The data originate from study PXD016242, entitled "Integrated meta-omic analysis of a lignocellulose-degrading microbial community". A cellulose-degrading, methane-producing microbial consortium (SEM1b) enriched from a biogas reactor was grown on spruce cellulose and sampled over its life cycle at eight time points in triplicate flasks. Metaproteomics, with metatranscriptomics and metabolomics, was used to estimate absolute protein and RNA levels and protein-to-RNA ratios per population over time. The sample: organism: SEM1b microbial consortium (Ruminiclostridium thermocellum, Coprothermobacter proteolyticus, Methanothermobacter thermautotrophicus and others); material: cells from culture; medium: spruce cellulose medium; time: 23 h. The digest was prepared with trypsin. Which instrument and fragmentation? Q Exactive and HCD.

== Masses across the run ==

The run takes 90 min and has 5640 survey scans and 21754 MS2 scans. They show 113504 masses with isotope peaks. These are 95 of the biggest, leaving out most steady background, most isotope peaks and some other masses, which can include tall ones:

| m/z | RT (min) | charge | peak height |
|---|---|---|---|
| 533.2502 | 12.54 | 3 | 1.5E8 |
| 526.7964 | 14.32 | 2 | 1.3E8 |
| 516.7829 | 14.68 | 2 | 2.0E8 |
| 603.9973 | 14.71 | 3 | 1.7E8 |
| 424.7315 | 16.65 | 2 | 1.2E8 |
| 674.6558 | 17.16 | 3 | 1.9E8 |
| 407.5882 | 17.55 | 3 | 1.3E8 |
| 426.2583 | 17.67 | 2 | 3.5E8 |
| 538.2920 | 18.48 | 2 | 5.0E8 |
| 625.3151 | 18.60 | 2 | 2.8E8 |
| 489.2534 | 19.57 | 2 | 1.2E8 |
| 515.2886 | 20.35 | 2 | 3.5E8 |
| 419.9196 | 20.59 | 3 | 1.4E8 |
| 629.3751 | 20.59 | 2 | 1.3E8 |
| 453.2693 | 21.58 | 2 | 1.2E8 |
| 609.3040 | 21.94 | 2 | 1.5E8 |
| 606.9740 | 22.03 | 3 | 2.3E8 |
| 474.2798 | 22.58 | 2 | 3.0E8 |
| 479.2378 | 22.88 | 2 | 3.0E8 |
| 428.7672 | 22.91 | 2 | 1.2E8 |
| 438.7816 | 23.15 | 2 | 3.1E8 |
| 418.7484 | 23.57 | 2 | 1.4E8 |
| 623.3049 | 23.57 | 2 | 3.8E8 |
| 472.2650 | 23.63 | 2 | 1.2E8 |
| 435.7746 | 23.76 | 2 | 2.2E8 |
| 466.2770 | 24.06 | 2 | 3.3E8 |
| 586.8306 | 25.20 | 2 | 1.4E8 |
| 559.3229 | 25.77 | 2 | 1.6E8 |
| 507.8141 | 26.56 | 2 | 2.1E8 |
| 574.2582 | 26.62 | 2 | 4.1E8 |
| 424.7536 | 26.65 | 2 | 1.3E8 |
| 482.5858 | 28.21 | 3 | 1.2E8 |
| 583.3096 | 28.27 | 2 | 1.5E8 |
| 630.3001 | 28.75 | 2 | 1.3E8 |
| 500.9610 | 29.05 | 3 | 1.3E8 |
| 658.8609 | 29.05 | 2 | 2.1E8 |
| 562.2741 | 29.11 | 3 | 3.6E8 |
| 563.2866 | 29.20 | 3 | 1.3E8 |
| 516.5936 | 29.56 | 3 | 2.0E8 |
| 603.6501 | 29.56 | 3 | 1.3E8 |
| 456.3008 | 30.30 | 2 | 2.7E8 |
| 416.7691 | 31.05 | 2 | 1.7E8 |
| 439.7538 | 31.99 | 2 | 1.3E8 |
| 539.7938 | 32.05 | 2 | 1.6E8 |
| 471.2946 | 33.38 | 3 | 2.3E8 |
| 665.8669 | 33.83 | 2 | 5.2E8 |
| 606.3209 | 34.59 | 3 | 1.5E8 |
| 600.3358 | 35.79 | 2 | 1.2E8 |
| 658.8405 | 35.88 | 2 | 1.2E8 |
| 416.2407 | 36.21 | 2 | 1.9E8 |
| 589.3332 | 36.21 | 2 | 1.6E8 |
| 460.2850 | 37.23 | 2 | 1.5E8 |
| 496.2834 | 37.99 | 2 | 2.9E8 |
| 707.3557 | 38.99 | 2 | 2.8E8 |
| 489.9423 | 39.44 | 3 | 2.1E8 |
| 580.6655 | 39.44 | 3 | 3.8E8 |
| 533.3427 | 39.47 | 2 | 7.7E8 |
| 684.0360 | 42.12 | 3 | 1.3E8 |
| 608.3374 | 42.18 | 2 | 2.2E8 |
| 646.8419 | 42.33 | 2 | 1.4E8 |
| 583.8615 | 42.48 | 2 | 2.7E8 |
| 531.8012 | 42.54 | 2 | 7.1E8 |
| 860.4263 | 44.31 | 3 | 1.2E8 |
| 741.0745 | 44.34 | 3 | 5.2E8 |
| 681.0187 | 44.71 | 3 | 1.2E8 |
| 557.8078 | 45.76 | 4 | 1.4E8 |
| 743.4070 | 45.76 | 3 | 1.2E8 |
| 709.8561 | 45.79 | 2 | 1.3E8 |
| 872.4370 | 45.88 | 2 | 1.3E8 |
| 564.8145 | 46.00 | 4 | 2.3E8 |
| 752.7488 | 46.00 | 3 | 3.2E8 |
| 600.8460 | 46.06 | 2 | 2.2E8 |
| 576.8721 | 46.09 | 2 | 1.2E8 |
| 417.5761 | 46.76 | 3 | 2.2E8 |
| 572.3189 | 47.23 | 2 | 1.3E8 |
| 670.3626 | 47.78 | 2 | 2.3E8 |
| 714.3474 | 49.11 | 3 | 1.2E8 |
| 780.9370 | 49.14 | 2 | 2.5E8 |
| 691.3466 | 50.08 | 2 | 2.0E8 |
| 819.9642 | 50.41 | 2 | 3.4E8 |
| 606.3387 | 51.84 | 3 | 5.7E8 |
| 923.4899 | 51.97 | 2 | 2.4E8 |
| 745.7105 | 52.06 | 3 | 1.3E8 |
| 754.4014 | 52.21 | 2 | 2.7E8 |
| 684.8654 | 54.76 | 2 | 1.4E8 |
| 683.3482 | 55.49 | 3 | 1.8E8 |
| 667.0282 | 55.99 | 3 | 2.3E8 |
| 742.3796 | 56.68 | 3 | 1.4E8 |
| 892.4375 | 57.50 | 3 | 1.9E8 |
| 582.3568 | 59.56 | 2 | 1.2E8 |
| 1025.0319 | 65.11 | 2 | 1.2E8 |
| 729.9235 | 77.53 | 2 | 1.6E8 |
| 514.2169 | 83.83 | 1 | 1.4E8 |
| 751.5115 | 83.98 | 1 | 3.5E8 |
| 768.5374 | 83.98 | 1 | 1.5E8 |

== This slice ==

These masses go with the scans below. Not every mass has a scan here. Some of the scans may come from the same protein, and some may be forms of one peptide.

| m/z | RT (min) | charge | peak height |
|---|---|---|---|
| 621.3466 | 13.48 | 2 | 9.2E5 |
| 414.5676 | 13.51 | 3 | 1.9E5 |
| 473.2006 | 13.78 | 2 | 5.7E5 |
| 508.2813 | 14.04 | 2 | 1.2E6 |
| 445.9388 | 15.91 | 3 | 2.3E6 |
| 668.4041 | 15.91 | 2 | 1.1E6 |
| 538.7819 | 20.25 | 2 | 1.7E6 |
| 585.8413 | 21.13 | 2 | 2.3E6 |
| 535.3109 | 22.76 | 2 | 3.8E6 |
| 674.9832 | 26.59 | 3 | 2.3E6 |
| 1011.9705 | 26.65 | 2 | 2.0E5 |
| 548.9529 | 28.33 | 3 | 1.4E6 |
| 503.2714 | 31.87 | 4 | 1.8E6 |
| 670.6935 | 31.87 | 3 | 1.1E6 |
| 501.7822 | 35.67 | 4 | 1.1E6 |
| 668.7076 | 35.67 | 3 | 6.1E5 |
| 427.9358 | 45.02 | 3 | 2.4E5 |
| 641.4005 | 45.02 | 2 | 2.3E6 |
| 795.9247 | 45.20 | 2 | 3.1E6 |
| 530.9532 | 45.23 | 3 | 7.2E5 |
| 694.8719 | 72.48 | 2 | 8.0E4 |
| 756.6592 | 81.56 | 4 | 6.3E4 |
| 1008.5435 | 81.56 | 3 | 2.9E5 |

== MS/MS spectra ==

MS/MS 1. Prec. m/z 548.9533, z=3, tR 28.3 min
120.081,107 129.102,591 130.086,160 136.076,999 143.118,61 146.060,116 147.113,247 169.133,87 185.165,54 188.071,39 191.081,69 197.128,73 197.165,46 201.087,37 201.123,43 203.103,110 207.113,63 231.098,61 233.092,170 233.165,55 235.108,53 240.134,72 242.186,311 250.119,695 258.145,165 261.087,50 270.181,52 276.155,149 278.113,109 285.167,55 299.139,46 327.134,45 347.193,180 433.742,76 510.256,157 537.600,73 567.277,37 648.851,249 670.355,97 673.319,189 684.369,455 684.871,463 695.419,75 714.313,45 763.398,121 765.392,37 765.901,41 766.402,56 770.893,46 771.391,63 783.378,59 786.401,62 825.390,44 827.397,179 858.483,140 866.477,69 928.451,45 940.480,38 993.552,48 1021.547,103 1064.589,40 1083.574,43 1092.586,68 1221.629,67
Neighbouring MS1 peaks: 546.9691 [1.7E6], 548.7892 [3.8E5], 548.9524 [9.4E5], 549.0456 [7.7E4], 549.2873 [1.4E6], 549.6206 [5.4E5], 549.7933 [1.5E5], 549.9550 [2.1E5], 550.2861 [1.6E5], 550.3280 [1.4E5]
Call: NYAGRPSLLYYAEK
Confidence: 0.99
Protein: Tryptophan synthase beta chain (trpB, A3DFB4, Acetivibrio thermocellus)
Assignments:
129.102 y1-H2O
130.086 y1-NH3
136.076 Y immonium
147.113 y1
201.087 AE internal
201.123 SL internal
207.113 YA-CO internal
235.108 YA internal
250.119 a2
258.145 y2-H2O
261.087 b2-NH3
276.155 y2
278.113 b2
285.167 AGR internal
299.139 YY-CO internal
327.134 YY internal
347.193 y3
510.256 y4
648.851 y11++
673.319 y5
684.369 y12++
684.871 y12++ M+1
765.901 y13++
766.402 y13++ M+1
786.401 y6
1083.574 y9

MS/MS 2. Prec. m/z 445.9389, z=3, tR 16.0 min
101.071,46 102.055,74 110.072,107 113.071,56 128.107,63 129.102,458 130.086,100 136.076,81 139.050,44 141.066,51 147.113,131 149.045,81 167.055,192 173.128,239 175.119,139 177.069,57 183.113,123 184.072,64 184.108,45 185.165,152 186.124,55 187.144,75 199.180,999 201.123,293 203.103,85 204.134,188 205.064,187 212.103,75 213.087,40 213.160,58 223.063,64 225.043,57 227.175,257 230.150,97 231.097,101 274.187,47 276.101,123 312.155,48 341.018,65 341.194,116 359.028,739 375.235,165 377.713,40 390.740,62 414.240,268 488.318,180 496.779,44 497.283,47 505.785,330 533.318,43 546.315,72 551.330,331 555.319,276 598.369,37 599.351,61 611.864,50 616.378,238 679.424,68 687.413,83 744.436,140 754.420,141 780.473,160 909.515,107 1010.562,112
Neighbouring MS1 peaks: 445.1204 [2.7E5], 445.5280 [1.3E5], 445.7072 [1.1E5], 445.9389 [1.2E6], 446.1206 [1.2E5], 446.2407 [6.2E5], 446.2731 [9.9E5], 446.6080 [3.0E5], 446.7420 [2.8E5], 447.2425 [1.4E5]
Call: LIVTETKPLHGK
Confidence: 0.99
Protein: UDP-N-acetylglucosamine 1-carboxyvinyltransferase (murA, A3DIN6, Acetivibrio thermocellus)
Assignments:
102.055 E immonium
110.072 H immonium
129.102 y1-H2O
130.086 y1-NH3
147.113 y1
186.124 y2-H2O
199.180 a2
204.134 y2
227.175 b2
341.194 y3
390.740 y7++
496.779 y9-H2O++
497.283 y9-H2O++ M+1
505.785 y9++
546.315 y10-H2O++
551.330 y5
555.319 y10++
611.864 y11++
679.424 y6
780.473 y7
909.515 y8
1010.562 y9
Likely also present: M(ox)GAQLTVR, 2+, precursor 446.24. Ions: y1 175.119, b2 205.064, y2 274.187, b3 276.101, y3 375.235, y4 488.318, y5 616.378, y6 687.413, y7 744.436

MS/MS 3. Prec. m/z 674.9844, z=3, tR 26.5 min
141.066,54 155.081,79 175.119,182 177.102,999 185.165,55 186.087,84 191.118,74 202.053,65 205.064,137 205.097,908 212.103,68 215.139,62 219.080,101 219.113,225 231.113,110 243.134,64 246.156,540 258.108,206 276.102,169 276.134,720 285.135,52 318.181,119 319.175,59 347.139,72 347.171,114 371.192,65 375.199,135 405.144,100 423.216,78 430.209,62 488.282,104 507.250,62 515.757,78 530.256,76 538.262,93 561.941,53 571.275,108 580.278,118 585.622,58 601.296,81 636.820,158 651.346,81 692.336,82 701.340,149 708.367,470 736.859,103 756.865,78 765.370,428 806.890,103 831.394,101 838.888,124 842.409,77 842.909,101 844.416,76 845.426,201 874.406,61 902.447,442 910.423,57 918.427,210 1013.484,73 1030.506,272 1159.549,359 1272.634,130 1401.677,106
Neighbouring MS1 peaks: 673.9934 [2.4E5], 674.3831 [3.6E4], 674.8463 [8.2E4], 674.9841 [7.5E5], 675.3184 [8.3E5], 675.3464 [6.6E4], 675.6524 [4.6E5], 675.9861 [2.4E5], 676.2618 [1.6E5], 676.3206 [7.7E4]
Call: GFAAM(ox)GAEIEQGHGYIEAR
Confidence: 0.99
Protein: UDP-N-acetylglucosamine 1-carboxyvinyltransferase (murA, A3DIN6, Acetivibrio thermocellus)
Assignments:
175.119 y1
177.102 a2
186.087 QG internal
191.118 FA-CO internal
205.064 M(ox)G internal
205.097 b2
215.139 EI-CO internal
219.080 AM(ox) internal
219.113 FA internal
243.134 EI internal
246.156 y2
258.108 EQ internal
276.102 AM(ox)G internal
276.134 b3
319.175 a4
347.139 AAM(ox)G internal
347.171 b4
371.192 IEQ internal
375.199 y3
405.144 M(ox)GAE internal
423.216 y7++
430.209 b5-CH4SO
488.282 y4
515.757 y9++
571.275 y10-H2O++
580.278 y10++
636.820 y11++
651.346 y5
692.336 y12-H2O++
701.340 y12++
708.367 y6
736.859 y13++
756.865 y14-NH3++
765.370 y14++
806.890 y15-CH4SO++
838.888 y15++
842.409 y16-CH4SO++
842.909 y16-CH4SO++ M+1
845.426 y7
874.406 y16++
902.447 y8
1013.484 y9-NH3
1030.506 y9
1159.549 y10
1272.634 y11
1401.677 y12

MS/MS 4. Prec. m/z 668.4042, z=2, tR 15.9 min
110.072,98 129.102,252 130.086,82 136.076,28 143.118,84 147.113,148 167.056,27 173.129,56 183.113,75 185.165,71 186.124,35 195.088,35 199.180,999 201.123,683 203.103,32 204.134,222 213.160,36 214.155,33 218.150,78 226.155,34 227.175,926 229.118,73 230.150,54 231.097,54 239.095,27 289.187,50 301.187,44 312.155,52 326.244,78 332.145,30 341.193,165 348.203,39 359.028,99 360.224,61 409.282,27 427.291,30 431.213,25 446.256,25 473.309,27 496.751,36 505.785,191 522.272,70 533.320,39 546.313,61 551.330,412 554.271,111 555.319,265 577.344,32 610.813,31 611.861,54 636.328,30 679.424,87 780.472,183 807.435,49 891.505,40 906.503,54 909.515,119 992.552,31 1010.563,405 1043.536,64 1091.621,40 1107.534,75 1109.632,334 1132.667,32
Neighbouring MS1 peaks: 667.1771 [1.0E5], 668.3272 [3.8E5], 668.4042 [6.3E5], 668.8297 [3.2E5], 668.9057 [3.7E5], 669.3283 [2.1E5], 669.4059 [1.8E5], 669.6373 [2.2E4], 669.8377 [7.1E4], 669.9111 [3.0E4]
The same neutral mass as scan 2, in a different charge state and at about the same time. Shared peaks include scan 2's y5, y6, y7, y8, y9, y9++, y10++ and y11++.
Call: LIVTETKPLHGK
Confidence: 0.99
Protein: UDP-N-acetylglucosamine 1-carboxyvinyltransferase (murA, A3DIN6, Acetivibrio thermocellus)
Assignments:
110.072 H immonium
129.102 y1-H2O
130.086 y1-NH3
147.113 y1
173.129 VT-CO internal
183.113 VT-H2O internal
185.165 IV-CO internal
186.124 y2-H2O
195.088 HG internal
199.180 a2
201.123 VT internal
203.103 TE-CO internal
204.134 y2
213.160 IV internal
226.155 KP internal
227.175 b2
230.150 TK internal
231.097 TE internal
326.244 b3
332.145 TET internal
341.193 y3
348.203 PLH internal
409.282 b4-H2O
427.291 b4
431.213 VTET internal
446.256 y8-H2O++
505.785 y9++
546.313 y10-H2O++
551.330 y5
555.319 y10++
611.861 y11++
679.424 y6
780.472 y7
891.505 y8-H2O
909.515 y8
992.552 y9-H2O
1010.563 y9
1091.621 y10-H2O
1109.632 y10
1132.667 b10

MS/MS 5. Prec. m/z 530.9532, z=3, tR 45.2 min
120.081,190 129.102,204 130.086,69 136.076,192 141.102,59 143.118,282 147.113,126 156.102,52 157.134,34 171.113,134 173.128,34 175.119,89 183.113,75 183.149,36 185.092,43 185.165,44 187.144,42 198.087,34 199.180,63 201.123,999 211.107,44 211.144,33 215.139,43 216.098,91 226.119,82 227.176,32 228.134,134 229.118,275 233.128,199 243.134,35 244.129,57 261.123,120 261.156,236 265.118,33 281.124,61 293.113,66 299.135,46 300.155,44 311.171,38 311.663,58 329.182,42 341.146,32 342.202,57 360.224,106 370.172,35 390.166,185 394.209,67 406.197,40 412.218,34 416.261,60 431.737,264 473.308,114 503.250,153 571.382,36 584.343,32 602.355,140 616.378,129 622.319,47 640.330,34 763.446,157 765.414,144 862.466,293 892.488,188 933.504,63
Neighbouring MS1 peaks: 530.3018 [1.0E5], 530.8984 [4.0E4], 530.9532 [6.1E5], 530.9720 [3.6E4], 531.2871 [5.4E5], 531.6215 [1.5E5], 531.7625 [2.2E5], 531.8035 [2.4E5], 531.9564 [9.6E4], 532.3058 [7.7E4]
Call: DILNTTAPYELVNK
Confidence: 0.99
Protein: UDP-N-acetylglucosamine 1-carboxyvinyltransferase (murA, A3DIN6, Acetivibrio thermocellus)
Assignments:
129.102 y1-H2O
130.086 y1-NH3
136.076 Y immonium
147.113 y1
198.087 NT-H2O internal
199.180 IL-CO internal
201.123 a2
211.107 b2-H2O
215.139 EL-CO internal
216.098 NT internal
227.176 IL internal
228.134 LN internal
229.118 b2
233.128 PY-CO internal
243.134 EL internal
244.129 y2-NH3
261.123 PY internal
261.156 y2
265.118 YE-CO internal
293.113 YE internal
311.171 LNT-H2O internal
329.182 LNT internal
342.202 b3
360.224 y3
390.166 PYE internal
406.197 YEL internal
431.737 y7++
473.308 y4
503.250 PYEL internal
584.343 y5-H2O
602.355 y5
640.330 b6-H2O
765.414 y6
862.466 y7
933.504 y8

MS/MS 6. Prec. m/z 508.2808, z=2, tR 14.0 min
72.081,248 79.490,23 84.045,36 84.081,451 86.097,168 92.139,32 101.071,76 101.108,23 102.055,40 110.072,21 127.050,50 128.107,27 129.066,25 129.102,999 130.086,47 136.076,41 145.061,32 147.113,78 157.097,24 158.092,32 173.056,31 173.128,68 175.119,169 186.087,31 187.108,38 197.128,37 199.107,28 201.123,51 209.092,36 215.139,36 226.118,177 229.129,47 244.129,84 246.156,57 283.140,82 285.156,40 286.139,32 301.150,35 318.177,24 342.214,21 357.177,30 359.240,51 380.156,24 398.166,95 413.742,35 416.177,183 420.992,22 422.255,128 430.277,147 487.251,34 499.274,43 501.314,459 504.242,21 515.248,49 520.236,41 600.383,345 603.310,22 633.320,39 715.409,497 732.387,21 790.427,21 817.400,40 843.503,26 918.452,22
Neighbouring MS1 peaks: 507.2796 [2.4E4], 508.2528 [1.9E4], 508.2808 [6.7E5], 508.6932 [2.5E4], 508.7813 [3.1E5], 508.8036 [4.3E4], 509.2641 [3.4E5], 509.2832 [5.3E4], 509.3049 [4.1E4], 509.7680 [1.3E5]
Call: GDKDVAAIAR
Confidence: 0.99
Protein: Tryptophan synthase beta chain (trpB, A3DFB4, Acetivibrio thermocellus)
Assignments:
72.081 V immonium
84.081 K-NH3 immonium
86.097 L/I immonium
101.108 K immonium
145.061 a2
158.092 y1-NH3
173.056 b2
175.119 y1
229.129 y2-NH3
244.129 DK internal
246.156 y2
283.140 b3-H2O
286.139 DVA internal
301.150 b3
342.214 y3-NH3
357.177 DVAA internal
359.240 y3
398.166 b4-H2O
413.742 y8-NH3++
416.177 b4
422.255 y8++
430.277 y4
487.251 a5
499.274 precursor-H2O++
501.314 y5
515.248 b5
600.383 y6
715.409 y7
843.503 y8

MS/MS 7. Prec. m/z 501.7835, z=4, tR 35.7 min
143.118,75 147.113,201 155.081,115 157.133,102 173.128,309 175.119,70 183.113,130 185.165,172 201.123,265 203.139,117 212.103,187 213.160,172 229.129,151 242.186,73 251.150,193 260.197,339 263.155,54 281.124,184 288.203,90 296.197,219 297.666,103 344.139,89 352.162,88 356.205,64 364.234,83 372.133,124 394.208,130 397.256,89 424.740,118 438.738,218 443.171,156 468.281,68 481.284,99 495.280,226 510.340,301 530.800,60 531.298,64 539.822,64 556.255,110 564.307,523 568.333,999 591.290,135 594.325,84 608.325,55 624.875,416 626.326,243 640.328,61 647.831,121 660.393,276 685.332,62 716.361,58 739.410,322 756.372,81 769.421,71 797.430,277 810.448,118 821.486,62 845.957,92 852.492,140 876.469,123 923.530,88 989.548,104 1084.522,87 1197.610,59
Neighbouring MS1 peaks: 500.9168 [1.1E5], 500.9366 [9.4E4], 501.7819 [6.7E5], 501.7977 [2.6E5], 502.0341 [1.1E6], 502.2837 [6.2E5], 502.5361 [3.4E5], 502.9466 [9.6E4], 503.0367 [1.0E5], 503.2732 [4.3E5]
Call: ISLPGGC(cam)AIGTRPVDLHLK
Confidence: 0.99
Protein: UDP-N-acetylglucosamine 1-carboxyvinyltransferase (murA, A3DIN6, Acetivibrio thermocellus)
Assignments:
147.113 y1
155.081 PG internal
173.128 a2
183.113 b2-H2O
201.123 b2
212.103 PGG internal
242.186 y2-H2O
251.150 LH internal
260.197 y2
296.197 b3-H2O
364.234 LHL internal
372.133 PGGC(cam) internal
397.256 y3
443.171 PGGC(cam)A internal
468.281 b5
510.340 y4
539.822 y9++
556.255 PGGC(cam)AI internal
564.307 y16+++
568.333 y10++
624.875 y11++
660.393 y12++
685.332 b7
756.372 b8
797.430 y15++
821.486 y7
845.957 y16++

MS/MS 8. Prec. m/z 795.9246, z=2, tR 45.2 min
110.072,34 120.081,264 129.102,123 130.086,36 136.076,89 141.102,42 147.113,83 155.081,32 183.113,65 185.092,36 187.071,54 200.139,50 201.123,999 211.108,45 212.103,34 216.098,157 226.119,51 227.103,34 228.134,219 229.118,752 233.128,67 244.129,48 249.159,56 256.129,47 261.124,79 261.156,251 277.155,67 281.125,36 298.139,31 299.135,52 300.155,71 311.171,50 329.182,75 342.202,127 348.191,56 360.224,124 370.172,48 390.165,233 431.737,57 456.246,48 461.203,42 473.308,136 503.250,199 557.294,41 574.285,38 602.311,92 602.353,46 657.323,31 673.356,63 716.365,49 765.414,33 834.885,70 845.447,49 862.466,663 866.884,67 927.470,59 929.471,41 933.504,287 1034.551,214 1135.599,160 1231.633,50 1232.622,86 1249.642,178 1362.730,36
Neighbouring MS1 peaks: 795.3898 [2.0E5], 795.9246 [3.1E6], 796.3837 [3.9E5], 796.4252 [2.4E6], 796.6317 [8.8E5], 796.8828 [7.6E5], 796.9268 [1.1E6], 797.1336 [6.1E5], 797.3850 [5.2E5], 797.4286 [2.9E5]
The same neutral mass as scan 5, in a different charge state and at about the same time. Shared peaks include that scan's y2, y3, y4, y5, y6, y7, y7++ and y8.
Call: DILNTTAPYELVNK
Confidence: 0.99
Protein: UDP-N-acetylglucosamine 1-carboxyvinyltransferase (murA, A3DIN6, Acetivibrio thermocellus)
Assignments:
129.102 y1-H2O
130.086 y1-NH3
136.076 Y immonium
147.113 y1
200.139 LN-CO internal
201.123 a2
211.108 b2-H2O
216.098 NT internal
228.134 LN internal
229.118 b2
233.128 PY-CO internal
244.129 y2-NH3
261.124 PY internal
261.156 y2
311.171 LNT-H2O internal
329.182 LNT internal
342.202 b3
360.224 y3
390.165 PYE internal
431.737 y7++
456.246 b4
461.203 APYE internal
473.308 y4
503.250 PYEL internal
557.294 b5
602.353 y5
673.356 y12-NH3++
716.365 PYELVN internal
765.414 y6
845.447 y7-NH3
862.466 y7
933.504 y8
1034.551 y9
1135.599 y10
1232.622 y11-NH3
1249.642 y11
1362.730 y12

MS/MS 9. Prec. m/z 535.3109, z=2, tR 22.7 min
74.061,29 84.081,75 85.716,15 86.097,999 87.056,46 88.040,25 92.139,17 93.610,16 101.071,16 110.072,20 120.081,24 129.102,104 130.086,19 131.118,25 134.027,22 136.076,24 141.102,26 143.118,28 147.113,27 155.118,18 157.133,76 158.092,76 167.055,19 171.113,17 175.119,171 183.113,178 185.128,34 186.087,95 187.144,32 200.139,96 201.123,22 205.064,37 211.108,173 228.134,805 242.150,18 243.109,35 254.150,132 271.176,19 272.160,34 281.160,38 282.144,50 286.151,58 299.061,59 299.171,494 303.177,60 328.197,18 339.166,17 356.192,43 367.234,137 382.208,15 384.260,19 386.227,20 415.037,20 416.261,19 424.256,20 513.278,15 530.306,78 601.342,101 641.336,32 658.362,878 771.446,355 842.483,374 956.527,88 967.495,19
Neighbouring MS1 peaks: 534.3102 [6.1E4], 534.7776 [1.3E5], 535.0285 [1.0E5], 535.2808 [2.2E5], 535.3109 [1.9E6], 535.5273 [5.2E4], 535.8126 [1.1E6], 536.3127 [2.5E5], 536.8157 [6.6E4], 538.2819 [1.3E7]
Call: LNALGANIQR
Confidence: 0.99
Protein: UDP-N-acetylglucosamine 1-carboxyvinyltransferase (murA, A3DIN6, Acetivibrio thermocellus)
Assignments:
86.097 L/I immonium
87.056 N immonium
101.071 Q immonium
143.118 LG-CO internal
157.133 AL-CO internal
158.092 y1-NH3
171.113 LG internal
175.119 y1
185.128 AL internal
186.087 NA internal
200.139 a2
211.108 b2-NH3
228.134 b2
242.150 IQ internal
243.109 GAN internal
271.176 a3
281.160 b3-H2O
282.144 b3-NH3
286.151 y2-NH3
299.171 b3
303.177 y2
356.192 NIQ internal
386.227 y7++
416.261 y3
513.278 y4-NH3
530.306 y4
601.342 y5
641.336 y6-NH3
658.362 y6
771.446 y7
842.483 y8
956.527 y9

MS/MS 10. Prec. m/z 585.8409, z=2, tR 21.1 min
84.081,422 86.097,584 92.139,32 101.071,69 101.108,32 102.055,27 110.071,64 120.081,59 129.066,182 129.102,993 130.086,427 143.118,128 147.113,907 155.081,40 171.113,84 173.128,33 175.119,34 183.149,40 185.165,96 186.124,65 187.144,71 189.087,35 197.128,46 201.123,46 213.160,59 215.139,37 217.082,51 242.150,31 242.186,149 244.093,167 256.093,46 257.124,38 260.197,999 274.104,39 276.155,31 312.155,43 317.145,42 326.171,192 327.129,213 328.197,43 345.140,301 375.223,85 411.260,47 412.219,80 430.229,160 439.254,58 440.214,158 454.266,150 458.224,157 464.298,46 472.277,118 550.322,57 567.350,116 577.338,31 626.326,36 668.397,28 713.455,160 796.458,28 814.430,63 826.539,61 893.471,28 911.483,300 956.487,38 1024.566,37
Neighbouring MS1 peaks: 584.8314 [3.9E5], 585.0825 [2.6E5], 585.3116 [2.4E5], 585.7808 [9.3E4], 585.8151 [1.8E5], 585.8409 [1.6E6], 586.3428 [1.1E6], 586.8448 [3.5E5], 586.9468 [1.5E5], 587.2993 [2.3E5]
Call: AGDTIKPIDIK
Confidence: 0.99
Protein: UDP-N-acetylglucosamine 1-carboxyvinyltransferase (murA, A3DIN6, Acetivibrio thermocellus)
Assignments:
84.081 K-NH3 immonium
86.097 L/I immonium
101.071 a2
101.108 K immonium
129.066 b2
129.102 y1-H2O
130.086 y1-NH3
147.113 y1
187.144 TI-CO internal
189.087 DT-CO internal
197.128 TI-H2O internal
215.139 TI internal
217.082 DT internal
242.186 y2-H2O
244.093 b3
256.093 GDT-H2O internal
260.197 y2
274.104 GDT internal
317.145 a4
326.171 PID internal
327.129 b4-H2O
345.140 b4
375.223 y3
430.229 a5
439.254 PIDI internal
440.214 b5-H2O
454.266 KPID internal
458.224 b5
464.298 y8++
550.322 y10++
567.350 y5-H2O
713.455 y6
796.458 b8
826.539 y7
893.471 b9-H2O
911.483 b9
1024.566 b10

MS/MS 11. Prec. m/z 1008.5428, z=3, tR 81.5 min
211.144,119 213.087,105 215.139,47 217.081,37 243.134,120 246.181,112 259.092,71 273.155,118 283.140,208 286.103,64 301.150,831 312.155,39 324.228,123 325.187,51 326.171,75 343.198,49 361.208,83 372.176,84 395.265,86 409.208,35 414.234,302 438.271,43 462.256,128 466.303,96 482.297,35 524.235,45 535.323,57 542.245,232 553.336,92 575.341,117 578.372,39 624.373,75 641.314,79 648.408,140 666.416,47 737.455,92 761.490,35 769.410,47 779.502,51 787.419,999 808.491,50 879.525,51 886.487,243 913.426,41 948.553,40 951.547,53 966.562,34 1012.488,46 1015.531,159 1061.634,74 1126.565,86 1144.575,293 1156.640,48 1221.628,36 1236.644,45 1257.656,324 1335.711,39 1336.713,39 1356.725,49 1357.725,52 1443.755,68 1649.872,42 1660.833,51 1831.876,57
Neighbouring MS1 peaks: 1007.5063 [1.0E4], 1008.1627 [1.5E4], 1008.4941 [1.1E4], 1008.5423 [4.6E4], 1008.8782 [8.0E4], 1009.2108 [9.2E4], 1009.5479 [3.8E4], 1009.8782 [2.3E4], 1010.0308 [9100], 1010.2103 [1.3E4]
Call: NSVLPIIAASILGDSESVIEEVPDLTDVK
Confidence: 0.99
Protein: UDP-N-acetylglucosamine 1-carboxyvinyltransferase (murA, A3DIN6, Acetivibrio thermocellus)
Assignments:
211.144 LP internal
213.087 PD internal
215.139 LT internal
217.081 SE internal
243.134 IE internal
246.181 y2
259.092 EE internal
273.155 a3
283.140 b3-H2O
301.150 b3
312.155 VPD internal
324.228 LPI internal
326.171 EVP internal
343.198 y3-H2O
361.208 y3
372.176 IEE internal
395.265 PIIA internal
414.234 b4
462.256 y4
466.303 PIIAA internal
542.245 PDLTD internal
553.336 PIIAAS internal
575.341 y5
624.373 b6
641.314 PDLTDV internal
737.455 b7
769.410 y7-H2O
787.419 y7
808.491 b8
879.525 b9
886.487 y8
948.553 b10-H2O
966.562 b10
1015.531 y9
1061.634 b11-H2O
1126.565 y10-H2O
1144.575 y10
1257.656 y11
1356.725 y12
1357.725 y12 M+1
1443.755 y13
1649.872 b17-H2O
1831.876 y17

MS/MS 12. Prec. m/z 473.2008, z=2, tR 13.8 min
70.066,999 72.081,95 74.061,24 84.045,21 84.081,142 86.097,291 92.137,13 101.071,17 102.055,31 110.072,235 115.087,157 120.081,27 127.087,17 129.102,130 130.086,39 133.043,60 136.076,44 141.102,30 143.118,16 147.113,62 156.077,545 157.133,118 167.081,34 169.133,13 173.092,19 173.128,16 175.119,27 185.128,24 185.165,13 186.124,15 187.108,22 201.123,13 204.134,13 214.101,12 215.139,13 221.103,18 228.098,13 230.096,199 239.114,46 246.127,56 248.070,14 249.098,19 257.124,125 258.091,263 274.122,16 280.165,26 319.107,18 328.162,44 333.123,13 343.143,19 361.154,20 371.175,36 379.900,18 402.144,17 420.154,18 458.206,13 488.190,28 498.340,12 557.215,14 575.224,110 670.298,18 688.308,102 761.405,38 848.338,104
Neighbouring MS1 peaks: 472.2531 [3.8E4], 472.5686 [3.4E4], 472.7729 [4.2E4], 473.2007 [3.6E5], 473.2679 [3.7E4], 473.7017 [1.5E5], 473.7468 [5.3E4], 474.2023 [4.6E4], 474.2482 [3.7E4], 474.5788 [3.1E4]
Call: no reliable match

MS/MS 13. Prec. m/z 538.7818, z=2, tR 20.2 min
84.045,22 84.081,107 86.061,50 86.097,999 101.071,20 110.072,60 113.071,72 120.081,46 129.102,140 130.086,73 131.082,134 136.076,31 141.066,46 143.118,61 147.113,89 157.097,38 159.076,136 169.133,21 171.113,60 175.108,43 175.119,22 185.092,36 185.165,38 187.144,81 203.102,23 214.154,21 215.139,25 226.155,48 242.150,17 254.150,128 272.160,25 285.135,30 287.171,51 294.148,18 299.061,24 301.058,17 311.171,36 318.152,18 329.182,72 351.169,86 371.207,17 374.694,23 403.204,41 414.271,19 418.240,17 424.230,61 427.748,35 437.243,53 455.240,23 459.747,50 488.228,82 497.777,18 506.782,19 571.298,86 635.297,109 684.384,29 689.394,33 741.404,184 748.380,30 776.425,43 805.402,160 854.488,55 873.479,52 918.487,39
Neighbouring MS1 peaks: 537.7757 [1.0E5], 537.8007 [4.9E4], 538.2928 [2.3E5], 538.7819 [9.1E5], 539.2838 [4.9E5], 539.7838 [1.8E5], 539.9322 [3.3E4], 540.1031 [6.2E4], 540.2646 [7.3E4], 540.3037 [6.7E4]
Call: GTLGIFHGM(ox)K
Confidence: 0.99
Protein: Tryptophan synthase beta chain (trpB, A3DFB4, Acetivibrio thermocellus)
Assignments:
84.081 K-NH3 immonium
86.097 L/I immonium
110.072 H immonium
120.081 F immonium
129.102 y1-H2O
130.086 y1-NH3
131.082 a2
141.066 b2-H2O
143.118 LG-CO internal
147.113 y1
159.076 b2
171.113 LG internal
187.144 TL-CO internal
215.139 TL internal
254.150 b3-H2O
272.160 b3
285.135 FH internal
287.171 y3-CH4SO
294.148 y2
311.171 b4-H2O
318.152 y5++
329.182 b4
351.169 y3
371.207 y7-CH4SO++
374.694 y6++
403.204 y7++
424.230 y4-CH4SO
427.748 y8-CH4SO++
455.240 GIFH internal
459.747 y8++
488.228 y4
506.782 precursor-CH4SO++
571.298 y5-CH4SO
635.297 y5
684.384 y6-CH4SO
741.404 y7-CH4SO
748.380 y6
805.402 y7
854.488 y8-CH4SO
918.487 y8

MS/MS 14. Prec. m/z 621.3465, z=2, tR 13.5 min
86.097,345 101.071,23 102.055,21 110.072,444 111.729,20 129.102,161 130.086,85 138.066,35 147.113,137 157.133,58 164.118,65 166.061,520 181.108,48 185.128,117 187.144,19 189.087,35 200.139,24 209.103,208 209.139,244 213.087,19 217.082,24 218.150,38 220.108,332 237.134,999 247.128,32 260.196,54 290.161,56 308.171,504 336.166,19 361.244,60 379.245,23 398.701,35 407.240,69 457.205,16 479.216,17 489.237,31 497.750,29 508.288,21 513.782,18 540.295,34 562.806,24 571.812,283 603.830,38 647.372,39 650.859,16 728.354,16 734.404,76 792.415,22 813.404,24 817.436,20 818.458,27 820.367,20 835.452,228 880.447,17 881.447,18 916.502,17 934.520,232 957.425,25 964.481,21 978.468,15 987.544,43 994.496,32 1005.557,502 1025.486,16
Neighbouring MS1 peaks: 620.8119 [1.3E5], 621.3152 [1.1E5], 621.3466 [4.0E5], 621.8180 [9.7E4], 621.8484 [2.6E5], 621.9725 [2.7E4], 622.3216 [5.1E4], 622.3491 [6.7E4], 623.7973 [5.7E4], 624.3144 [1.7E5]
Call: VHAVTSGTQTLK
Confidence: 0.99
Protein: Tryptophan synthase beta chain (trpB, A3DFB4, Acetivibrio thermocellus)
Assignments:
86.097 L/I immonium
101.071 Q immonium
110.072 H immonium
129.102 y1-H2O
130.086 y1-NH3
147.113 y1
181.108 HA-CO internal
189.087 TS internal
209.103 HA internal
209.139 a2
237.134 b2
260.196 y2
290.161 b3-H2O
308.171 b3
361.244 y3
379.245 a4
407.240 b4
508.288 b5
562.806 y11-H2O++
571.812 y11++
647.372 y6
734.404 y7
817.436 y8-H2O
835.452 y8
881.447 b9
916.502 y9-H2O
934.520 y9
964.481 b10-H2O
987.544 y10-H2O
1005.557 y10

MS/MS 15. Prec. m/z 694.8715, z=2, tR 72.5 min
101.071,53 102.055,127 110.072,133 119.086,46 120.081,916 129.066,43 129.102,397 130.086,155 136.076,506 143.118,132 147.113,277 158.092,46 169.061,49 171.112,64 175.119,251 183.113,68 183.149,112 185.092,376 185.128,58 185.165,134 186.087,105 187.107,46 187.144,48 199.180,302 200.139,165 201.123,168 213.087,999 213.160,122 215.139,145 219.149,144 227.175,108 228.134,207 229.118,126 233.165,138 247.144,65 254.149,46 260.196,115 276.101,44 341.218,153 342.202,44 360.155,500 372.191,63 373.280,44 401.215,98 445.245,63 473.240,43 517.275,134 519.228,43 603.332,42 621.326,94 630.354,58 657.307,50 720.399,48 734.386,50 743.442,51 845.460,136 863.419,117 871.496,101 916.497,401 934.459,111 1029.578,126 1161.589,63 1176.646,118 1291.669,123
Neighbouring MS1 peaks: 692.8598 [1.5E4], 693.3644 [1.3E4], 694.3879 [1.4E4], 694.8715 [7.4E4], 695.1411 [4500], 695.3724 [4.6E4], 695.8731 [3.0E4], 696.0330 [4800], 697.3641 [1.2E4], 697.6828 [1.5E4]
Call: PDFLAELDDLLK
Confidence: 0.99
Protein: Tryptophan synthase beta chain (trpB, A3DFB4, Acetivibrio thermocellus)
Assignments:
102.055 E immonium
120.081 F immonium
129.102 y1-H2O
130.086 y1-NH3
147.113 y1
185.092 a2
185.128 LA internal
199.180 LL-CO internal
201.123 LD-CO internal
213.087 b2
227.175 LL internal
229.118 LD internal
260.196 y2
342.202 DLL internal
360.155 b3
373.280 y3
445.245 a4
473.240 b4
603.332 y5
845.460 y7
916.497 y8
1029.578 y9
1176.646 y10
1291.669 y11

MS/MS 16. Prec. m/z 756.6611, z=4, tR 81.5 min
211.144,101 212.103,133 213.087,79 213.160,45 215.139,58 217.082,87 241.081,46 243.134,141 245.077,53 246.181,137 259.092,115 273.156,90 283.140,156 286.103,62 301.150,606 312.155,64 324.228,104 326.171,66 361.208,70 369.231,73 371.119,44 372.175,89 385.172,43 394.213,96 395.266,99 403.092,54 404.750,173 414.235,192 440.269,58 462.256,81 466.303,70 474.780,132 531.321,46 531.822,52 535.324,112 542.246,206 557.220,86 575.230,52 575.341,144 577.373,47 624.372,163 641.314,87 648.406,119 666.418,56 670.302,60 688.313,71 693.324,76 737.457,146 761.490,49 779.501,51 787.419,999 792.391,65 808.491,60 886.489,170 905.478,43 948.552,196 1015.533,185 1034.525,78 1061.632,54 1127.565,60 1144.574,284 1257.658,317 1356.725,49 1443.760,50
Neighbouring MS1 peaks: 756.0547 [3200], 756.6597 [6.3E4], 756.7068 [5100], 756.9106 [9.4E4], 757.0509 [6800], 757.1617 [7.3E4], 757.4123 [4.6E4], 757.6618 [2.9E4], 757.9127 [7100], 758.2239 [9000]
The same neutral mass as scan 11, in a different charge state and at about the same time. The peaks in common include that scan's y5, y7, y8, y9, y10, y11, y12 and y13.
Call: NSVLPIIAASILGDSESVIEEVPDLTDVK
Confidence: 0.99
Protein: UDP-N-acetylglucosamine 1-carboxyvinyltransferase (murA, A3DIN6, Acetivibrio thermocellus)
Assignments:
211.144 LP internal
213.087 PD internal
213.160 VL internal
215.139 LT internal
217.082 SE internal
241.081 EE-H2O internal
243.134 IE internal
246.181 y2
259.092 EE internal
273.156 a3
283.140 b3-H2O
301.150 b3
312.155 VPD internal
324.228 LPI internal
326.171 EVP internal
361.208 y3
372.175 IEE internal
394.213 y7++
395.266 PIIA internal
414.235 b4
462.256 y4
466.303 PIIAA internal
542.246 PDLTD internal
575.341 y5
624.372 b6
641.314 PDLTDV internal
737.457 b7
787.419 y7
808.491 b8
886.489 y8
948.552 b10-H2O
1015.533 y9
1061.632 b11-H2O
1144.574 y10
1257.658 y11
1356.725 y12
1443.760 y13

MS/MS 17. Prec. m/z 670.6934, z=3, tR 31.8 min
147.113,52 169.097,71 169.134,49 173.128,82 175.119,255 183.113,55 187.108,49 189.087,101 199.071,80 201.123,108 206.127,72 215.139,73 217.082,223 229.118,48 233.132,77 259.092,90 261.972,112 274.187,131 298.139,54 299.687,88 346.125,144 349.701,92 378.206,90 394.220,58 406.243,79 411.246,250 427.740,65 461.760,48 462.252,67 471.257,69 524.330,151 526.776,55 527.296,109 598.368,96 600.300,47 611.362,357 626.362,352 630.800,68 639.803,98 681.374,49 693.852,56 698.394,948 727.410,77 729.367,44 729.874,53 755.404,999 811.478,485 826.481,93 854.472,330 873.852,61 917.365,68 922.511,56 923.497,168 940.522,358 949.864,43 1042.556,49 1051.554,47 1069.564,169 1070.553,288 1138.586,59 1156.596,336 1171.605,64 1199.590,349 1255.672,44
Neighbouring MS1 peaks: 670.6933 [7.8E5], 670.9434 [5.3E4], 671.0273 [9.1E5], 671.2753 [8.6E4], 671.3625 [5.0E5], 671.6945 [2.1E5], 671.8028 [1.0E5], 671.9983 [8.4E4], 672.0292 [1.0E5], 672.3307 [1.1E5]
Call: LREAGVEVSEELSSIHVR
Confidence: 0.99
Protein: UDP-N-acetylglucosamine 1-carboxyvinyltransferase (murA, A3DIN6, Acetivibrio thermocellus)
Assignments:
169.097 VS-H2O internal
173.128 LS-CO internal
175.119 y1
183.113 LS-H2O internal
187.108 VS internal
189.087 SE-CO internal
199.071 SE-H2O internal
201.123 LS internal
206.127 y3++
217.082 SE internal
229.118 VE internal
259.092 EE internal
274.187 y2
346.125 SEE internal
349.701 y6++
378.206 b7++
394.220 y3-NH3
406.243 y7++
411.246 y3
427.740 b8++
461.760 y8-H2O++
462.252 b9-H2O++
471.257 b9++
524.330 y4
526.776 b10-H2O++
527.296 b5
598.368 a6
600.300 b11++
611.362 y5
626.362 b6
681.374 y6-NH3
698.394 y6
727.410 a7
755.404 b7
811.478 y7
826.481 a8
854.472 b8
922.511 y8-H2O
923.497 b9-H2O
940.522 y8
1042.556 a10
1051.554 y9-H2O
1069.564 y9
1070.553 b10
1138.586 y10-H2O
1156.596 y10
1199.590 b11
1255.672 y11

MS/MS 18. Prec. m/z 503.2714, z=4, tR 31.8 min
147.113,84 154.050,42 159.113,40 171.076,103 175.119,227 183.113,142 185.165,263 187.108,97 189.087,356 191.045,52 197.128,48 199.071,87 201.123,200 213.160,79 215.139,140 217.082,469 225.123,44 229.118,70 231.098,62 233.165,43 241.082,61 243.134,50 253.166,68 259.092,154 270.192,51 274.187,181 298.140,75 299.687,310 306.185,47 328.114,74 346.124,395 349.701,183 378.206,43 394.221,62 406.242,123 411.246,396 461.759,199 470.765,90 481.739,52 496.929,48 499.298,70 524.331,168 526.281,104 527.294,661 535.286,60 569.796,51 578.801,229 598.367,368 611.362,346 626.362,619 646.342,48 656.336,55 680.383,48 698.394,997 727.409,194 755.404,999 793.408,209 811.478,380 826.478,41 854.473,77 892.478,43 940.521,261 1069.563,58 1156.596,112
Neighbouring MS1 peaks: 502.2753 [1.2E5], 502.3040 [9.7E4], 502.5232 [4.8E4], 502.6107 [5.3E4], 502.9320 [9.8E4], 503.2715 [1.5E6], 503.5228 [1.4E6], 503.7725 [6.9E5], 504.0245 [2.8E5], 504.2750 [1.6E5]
Same neutral mass as scan 17, at another charge and at about the same time. Recurring here: scan 17's y5, y6, y6++, y7, y7++, y8, y9 and y10.
Call: LREAGVEVSEELSSIHVR
Confidence: 0.99
Protein: UDP-N-acetylglucosamine 1-carboxyvinyltransferase (murA, A3DIN6, Acetivibrio thermocellus)
Assignments:
159.113 VS-CO internal
175.119 y1
183.113 LS-H2O internal
187.108 VS internal
189.087 SE-CO internal
199.071 SE-H2O internal
201.123 LS internal
215.139 EL-CO internal
217.082 SE internal
225.123 EL-H2O internal
229.118 VE internal
231.098 EE-CO internal
241.082 EE-H2O internal
243.134 EL internal
253.166 b2-NH3
259.092 EE internal
270.192 b2
274.187 y2
306.185 y5++
328.114 SEE-H2O internal
346.124 SEE internal
349.701 y6++
378.206 b7++
394.221 y3-NH3
406.242 y7++
411.246 y3
461.759 y8-H2O++
470.765 y8++
499.298 a5
524.331 y4
526.281 y9-H2O++
527.294 b5
535.286 y9++
569.796 y10-H2O++
578.801 y10++
598.367 a6
611.362 y5
626.362 b6
680.383 y6-H2O
698.394 y6
727.409 a7
755.404 b7
811.478 y7
826.478 a8
854.473 b8
940.521 y8
1069.563 y9
1156.596 y10

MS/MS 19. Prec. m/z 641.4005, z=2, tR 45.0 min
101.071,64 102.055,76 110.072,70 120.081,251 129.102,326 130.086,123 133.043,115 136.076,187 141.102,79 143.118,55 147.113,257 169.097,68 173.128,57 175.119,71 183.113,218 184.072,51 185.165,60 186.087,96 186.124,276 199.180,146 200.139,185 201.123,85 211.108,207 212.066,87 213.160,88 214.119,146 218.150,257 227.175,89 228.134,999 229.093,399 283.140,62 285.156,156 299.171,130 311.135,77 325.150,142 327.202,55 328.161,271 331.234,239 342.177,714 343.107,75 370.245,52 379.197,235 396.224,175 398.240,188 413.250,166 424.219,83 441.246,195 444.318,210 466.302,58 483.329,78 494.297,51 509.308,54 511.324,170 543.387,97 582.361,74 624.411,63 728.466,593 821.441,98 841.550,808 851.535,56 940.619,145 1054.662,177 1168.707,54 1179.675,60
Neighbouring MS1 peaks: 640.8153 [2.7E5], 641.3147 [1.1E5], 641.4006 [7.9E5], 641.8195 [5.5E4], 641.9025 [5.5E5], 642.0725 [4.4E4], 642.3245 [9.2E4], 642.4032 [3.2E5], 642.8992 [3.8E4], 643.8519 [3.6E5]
Call: INNVLGQVLLAK
Confidence: 0.99
Protein: Tryptophan synthase beta chain (trpB, A3DFB4, Acetivibrio thermocellus)
Assignments:
101.071 Q immonium
129.102 y1-H2O
130.086 y1-NH3
147.113 y1
185.165 VL-CO internal
186.087 GQ internal
186.124 NV-CO internal
199.180 LL-CO internal
200.139 a2
201.123 y2-NH3
211.108 b2-NH3
213.160 VL internal
214.119 NV internal
218.150 y2
227.175 LL internal
228.134 b2
229.093 NN internal
285.156 GQV internal
299.171 LGQ internal
325.150 b3-NH3
327.202 NVL internal
328.161 NNV internal
331.234 y3
342.177 b3
398.240 VLGQ internal
413.250 a4
424.219 b4-NH3
441.246 b4
444.318 y4
543.387 y5
728.466 y7
841.550 y8
940.619 y9
1054.662 y10
1168.707 y11

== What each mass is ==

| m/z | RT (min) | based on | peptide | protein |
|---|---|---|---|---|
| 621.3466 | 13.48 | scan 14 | VHAVTSGTQTLK | trpB |
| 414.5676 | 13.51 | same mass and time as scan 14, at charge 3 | VHAVTSGTQTLK | trpB |
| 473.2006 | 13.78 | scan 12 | unlabelled | - |
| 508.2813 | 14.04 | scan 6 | GDKDVAAIAR | trpB |
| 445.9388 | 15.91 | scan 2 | LIVTETKPLHGK | murA |
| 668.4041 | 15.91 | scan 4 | LIVTETKPLHGK | murA |
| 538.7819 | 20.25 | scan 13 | GTLGIFHGM(ox)K | trpB |
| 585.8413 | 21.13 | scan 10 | AGDTIKPIDIK | murA |
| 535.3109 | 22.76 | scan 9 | LNALGANIQR | murA |
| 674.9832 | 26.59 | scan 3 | GFAAM(ox)GAEIEQGHGYIEAR | murA |
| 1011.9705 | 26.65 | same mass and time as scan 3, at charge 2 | GFAAM(ox)GAEIEQGHGYIEAR | murA |
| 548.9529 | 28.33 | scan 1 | NYAGRPSLLYYAEK | trpB |
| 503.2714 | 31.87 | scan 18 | LREAGVEVSEELSSIHVR | murA |
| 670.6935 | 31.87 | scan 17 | LREAGVEVSEELSSIHVR | murA |
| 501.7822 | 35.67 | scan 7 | ISLPGGC(cam)AIGTRPVDLHLK | murA |
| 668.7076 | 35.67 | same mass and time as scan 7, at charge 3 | ISLPGGC(cam)AIGTRPVDLHLK | murA |
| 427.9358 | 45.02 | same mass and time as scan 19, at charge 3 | INNVLGQVLLAK | trpB |
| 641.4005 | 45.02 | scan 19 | INNVLGQVLLAK | trpB |
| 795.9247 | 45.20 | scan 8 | DILNTTAPYELVNK | murA |
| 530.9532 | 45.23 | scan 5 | DILNTTAPYELVNK | murA |
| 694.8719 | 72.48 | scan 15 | PDFLAELDDLLK | trpB |
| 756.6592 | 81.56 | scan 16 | NSVLPIIAASILGDSESVIEEVPDLTDVK | murA |
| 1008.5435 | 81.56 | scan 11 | NSVLPIIAASILGDSESVIEEVPDLTDVK | murA |

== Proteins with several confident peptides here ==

- Scans 1, 6, 13, 14, 15 and 19: 6 peptides of Tryptophan synthase beta chain (trpB, A3DFB4, Acetivibrio thermocellus). These scans cover residues 36-61, 86-97, 154-165, 272-281 and 377-386 of its 394 residues.
- Scans 2, 3, 4, 5, 7, 8, 9, 10, 11, 16, 17 and 18: 8 peptides of UDP-N-acetylglucosamine 1-carboxyvinyltransferase (murA, A3DIN6, Acetivibrio thermocellus). These scans cover residues 4-15, 23-51, 79-92, 112-149, 269-297 and 408-417 of its 422 residues.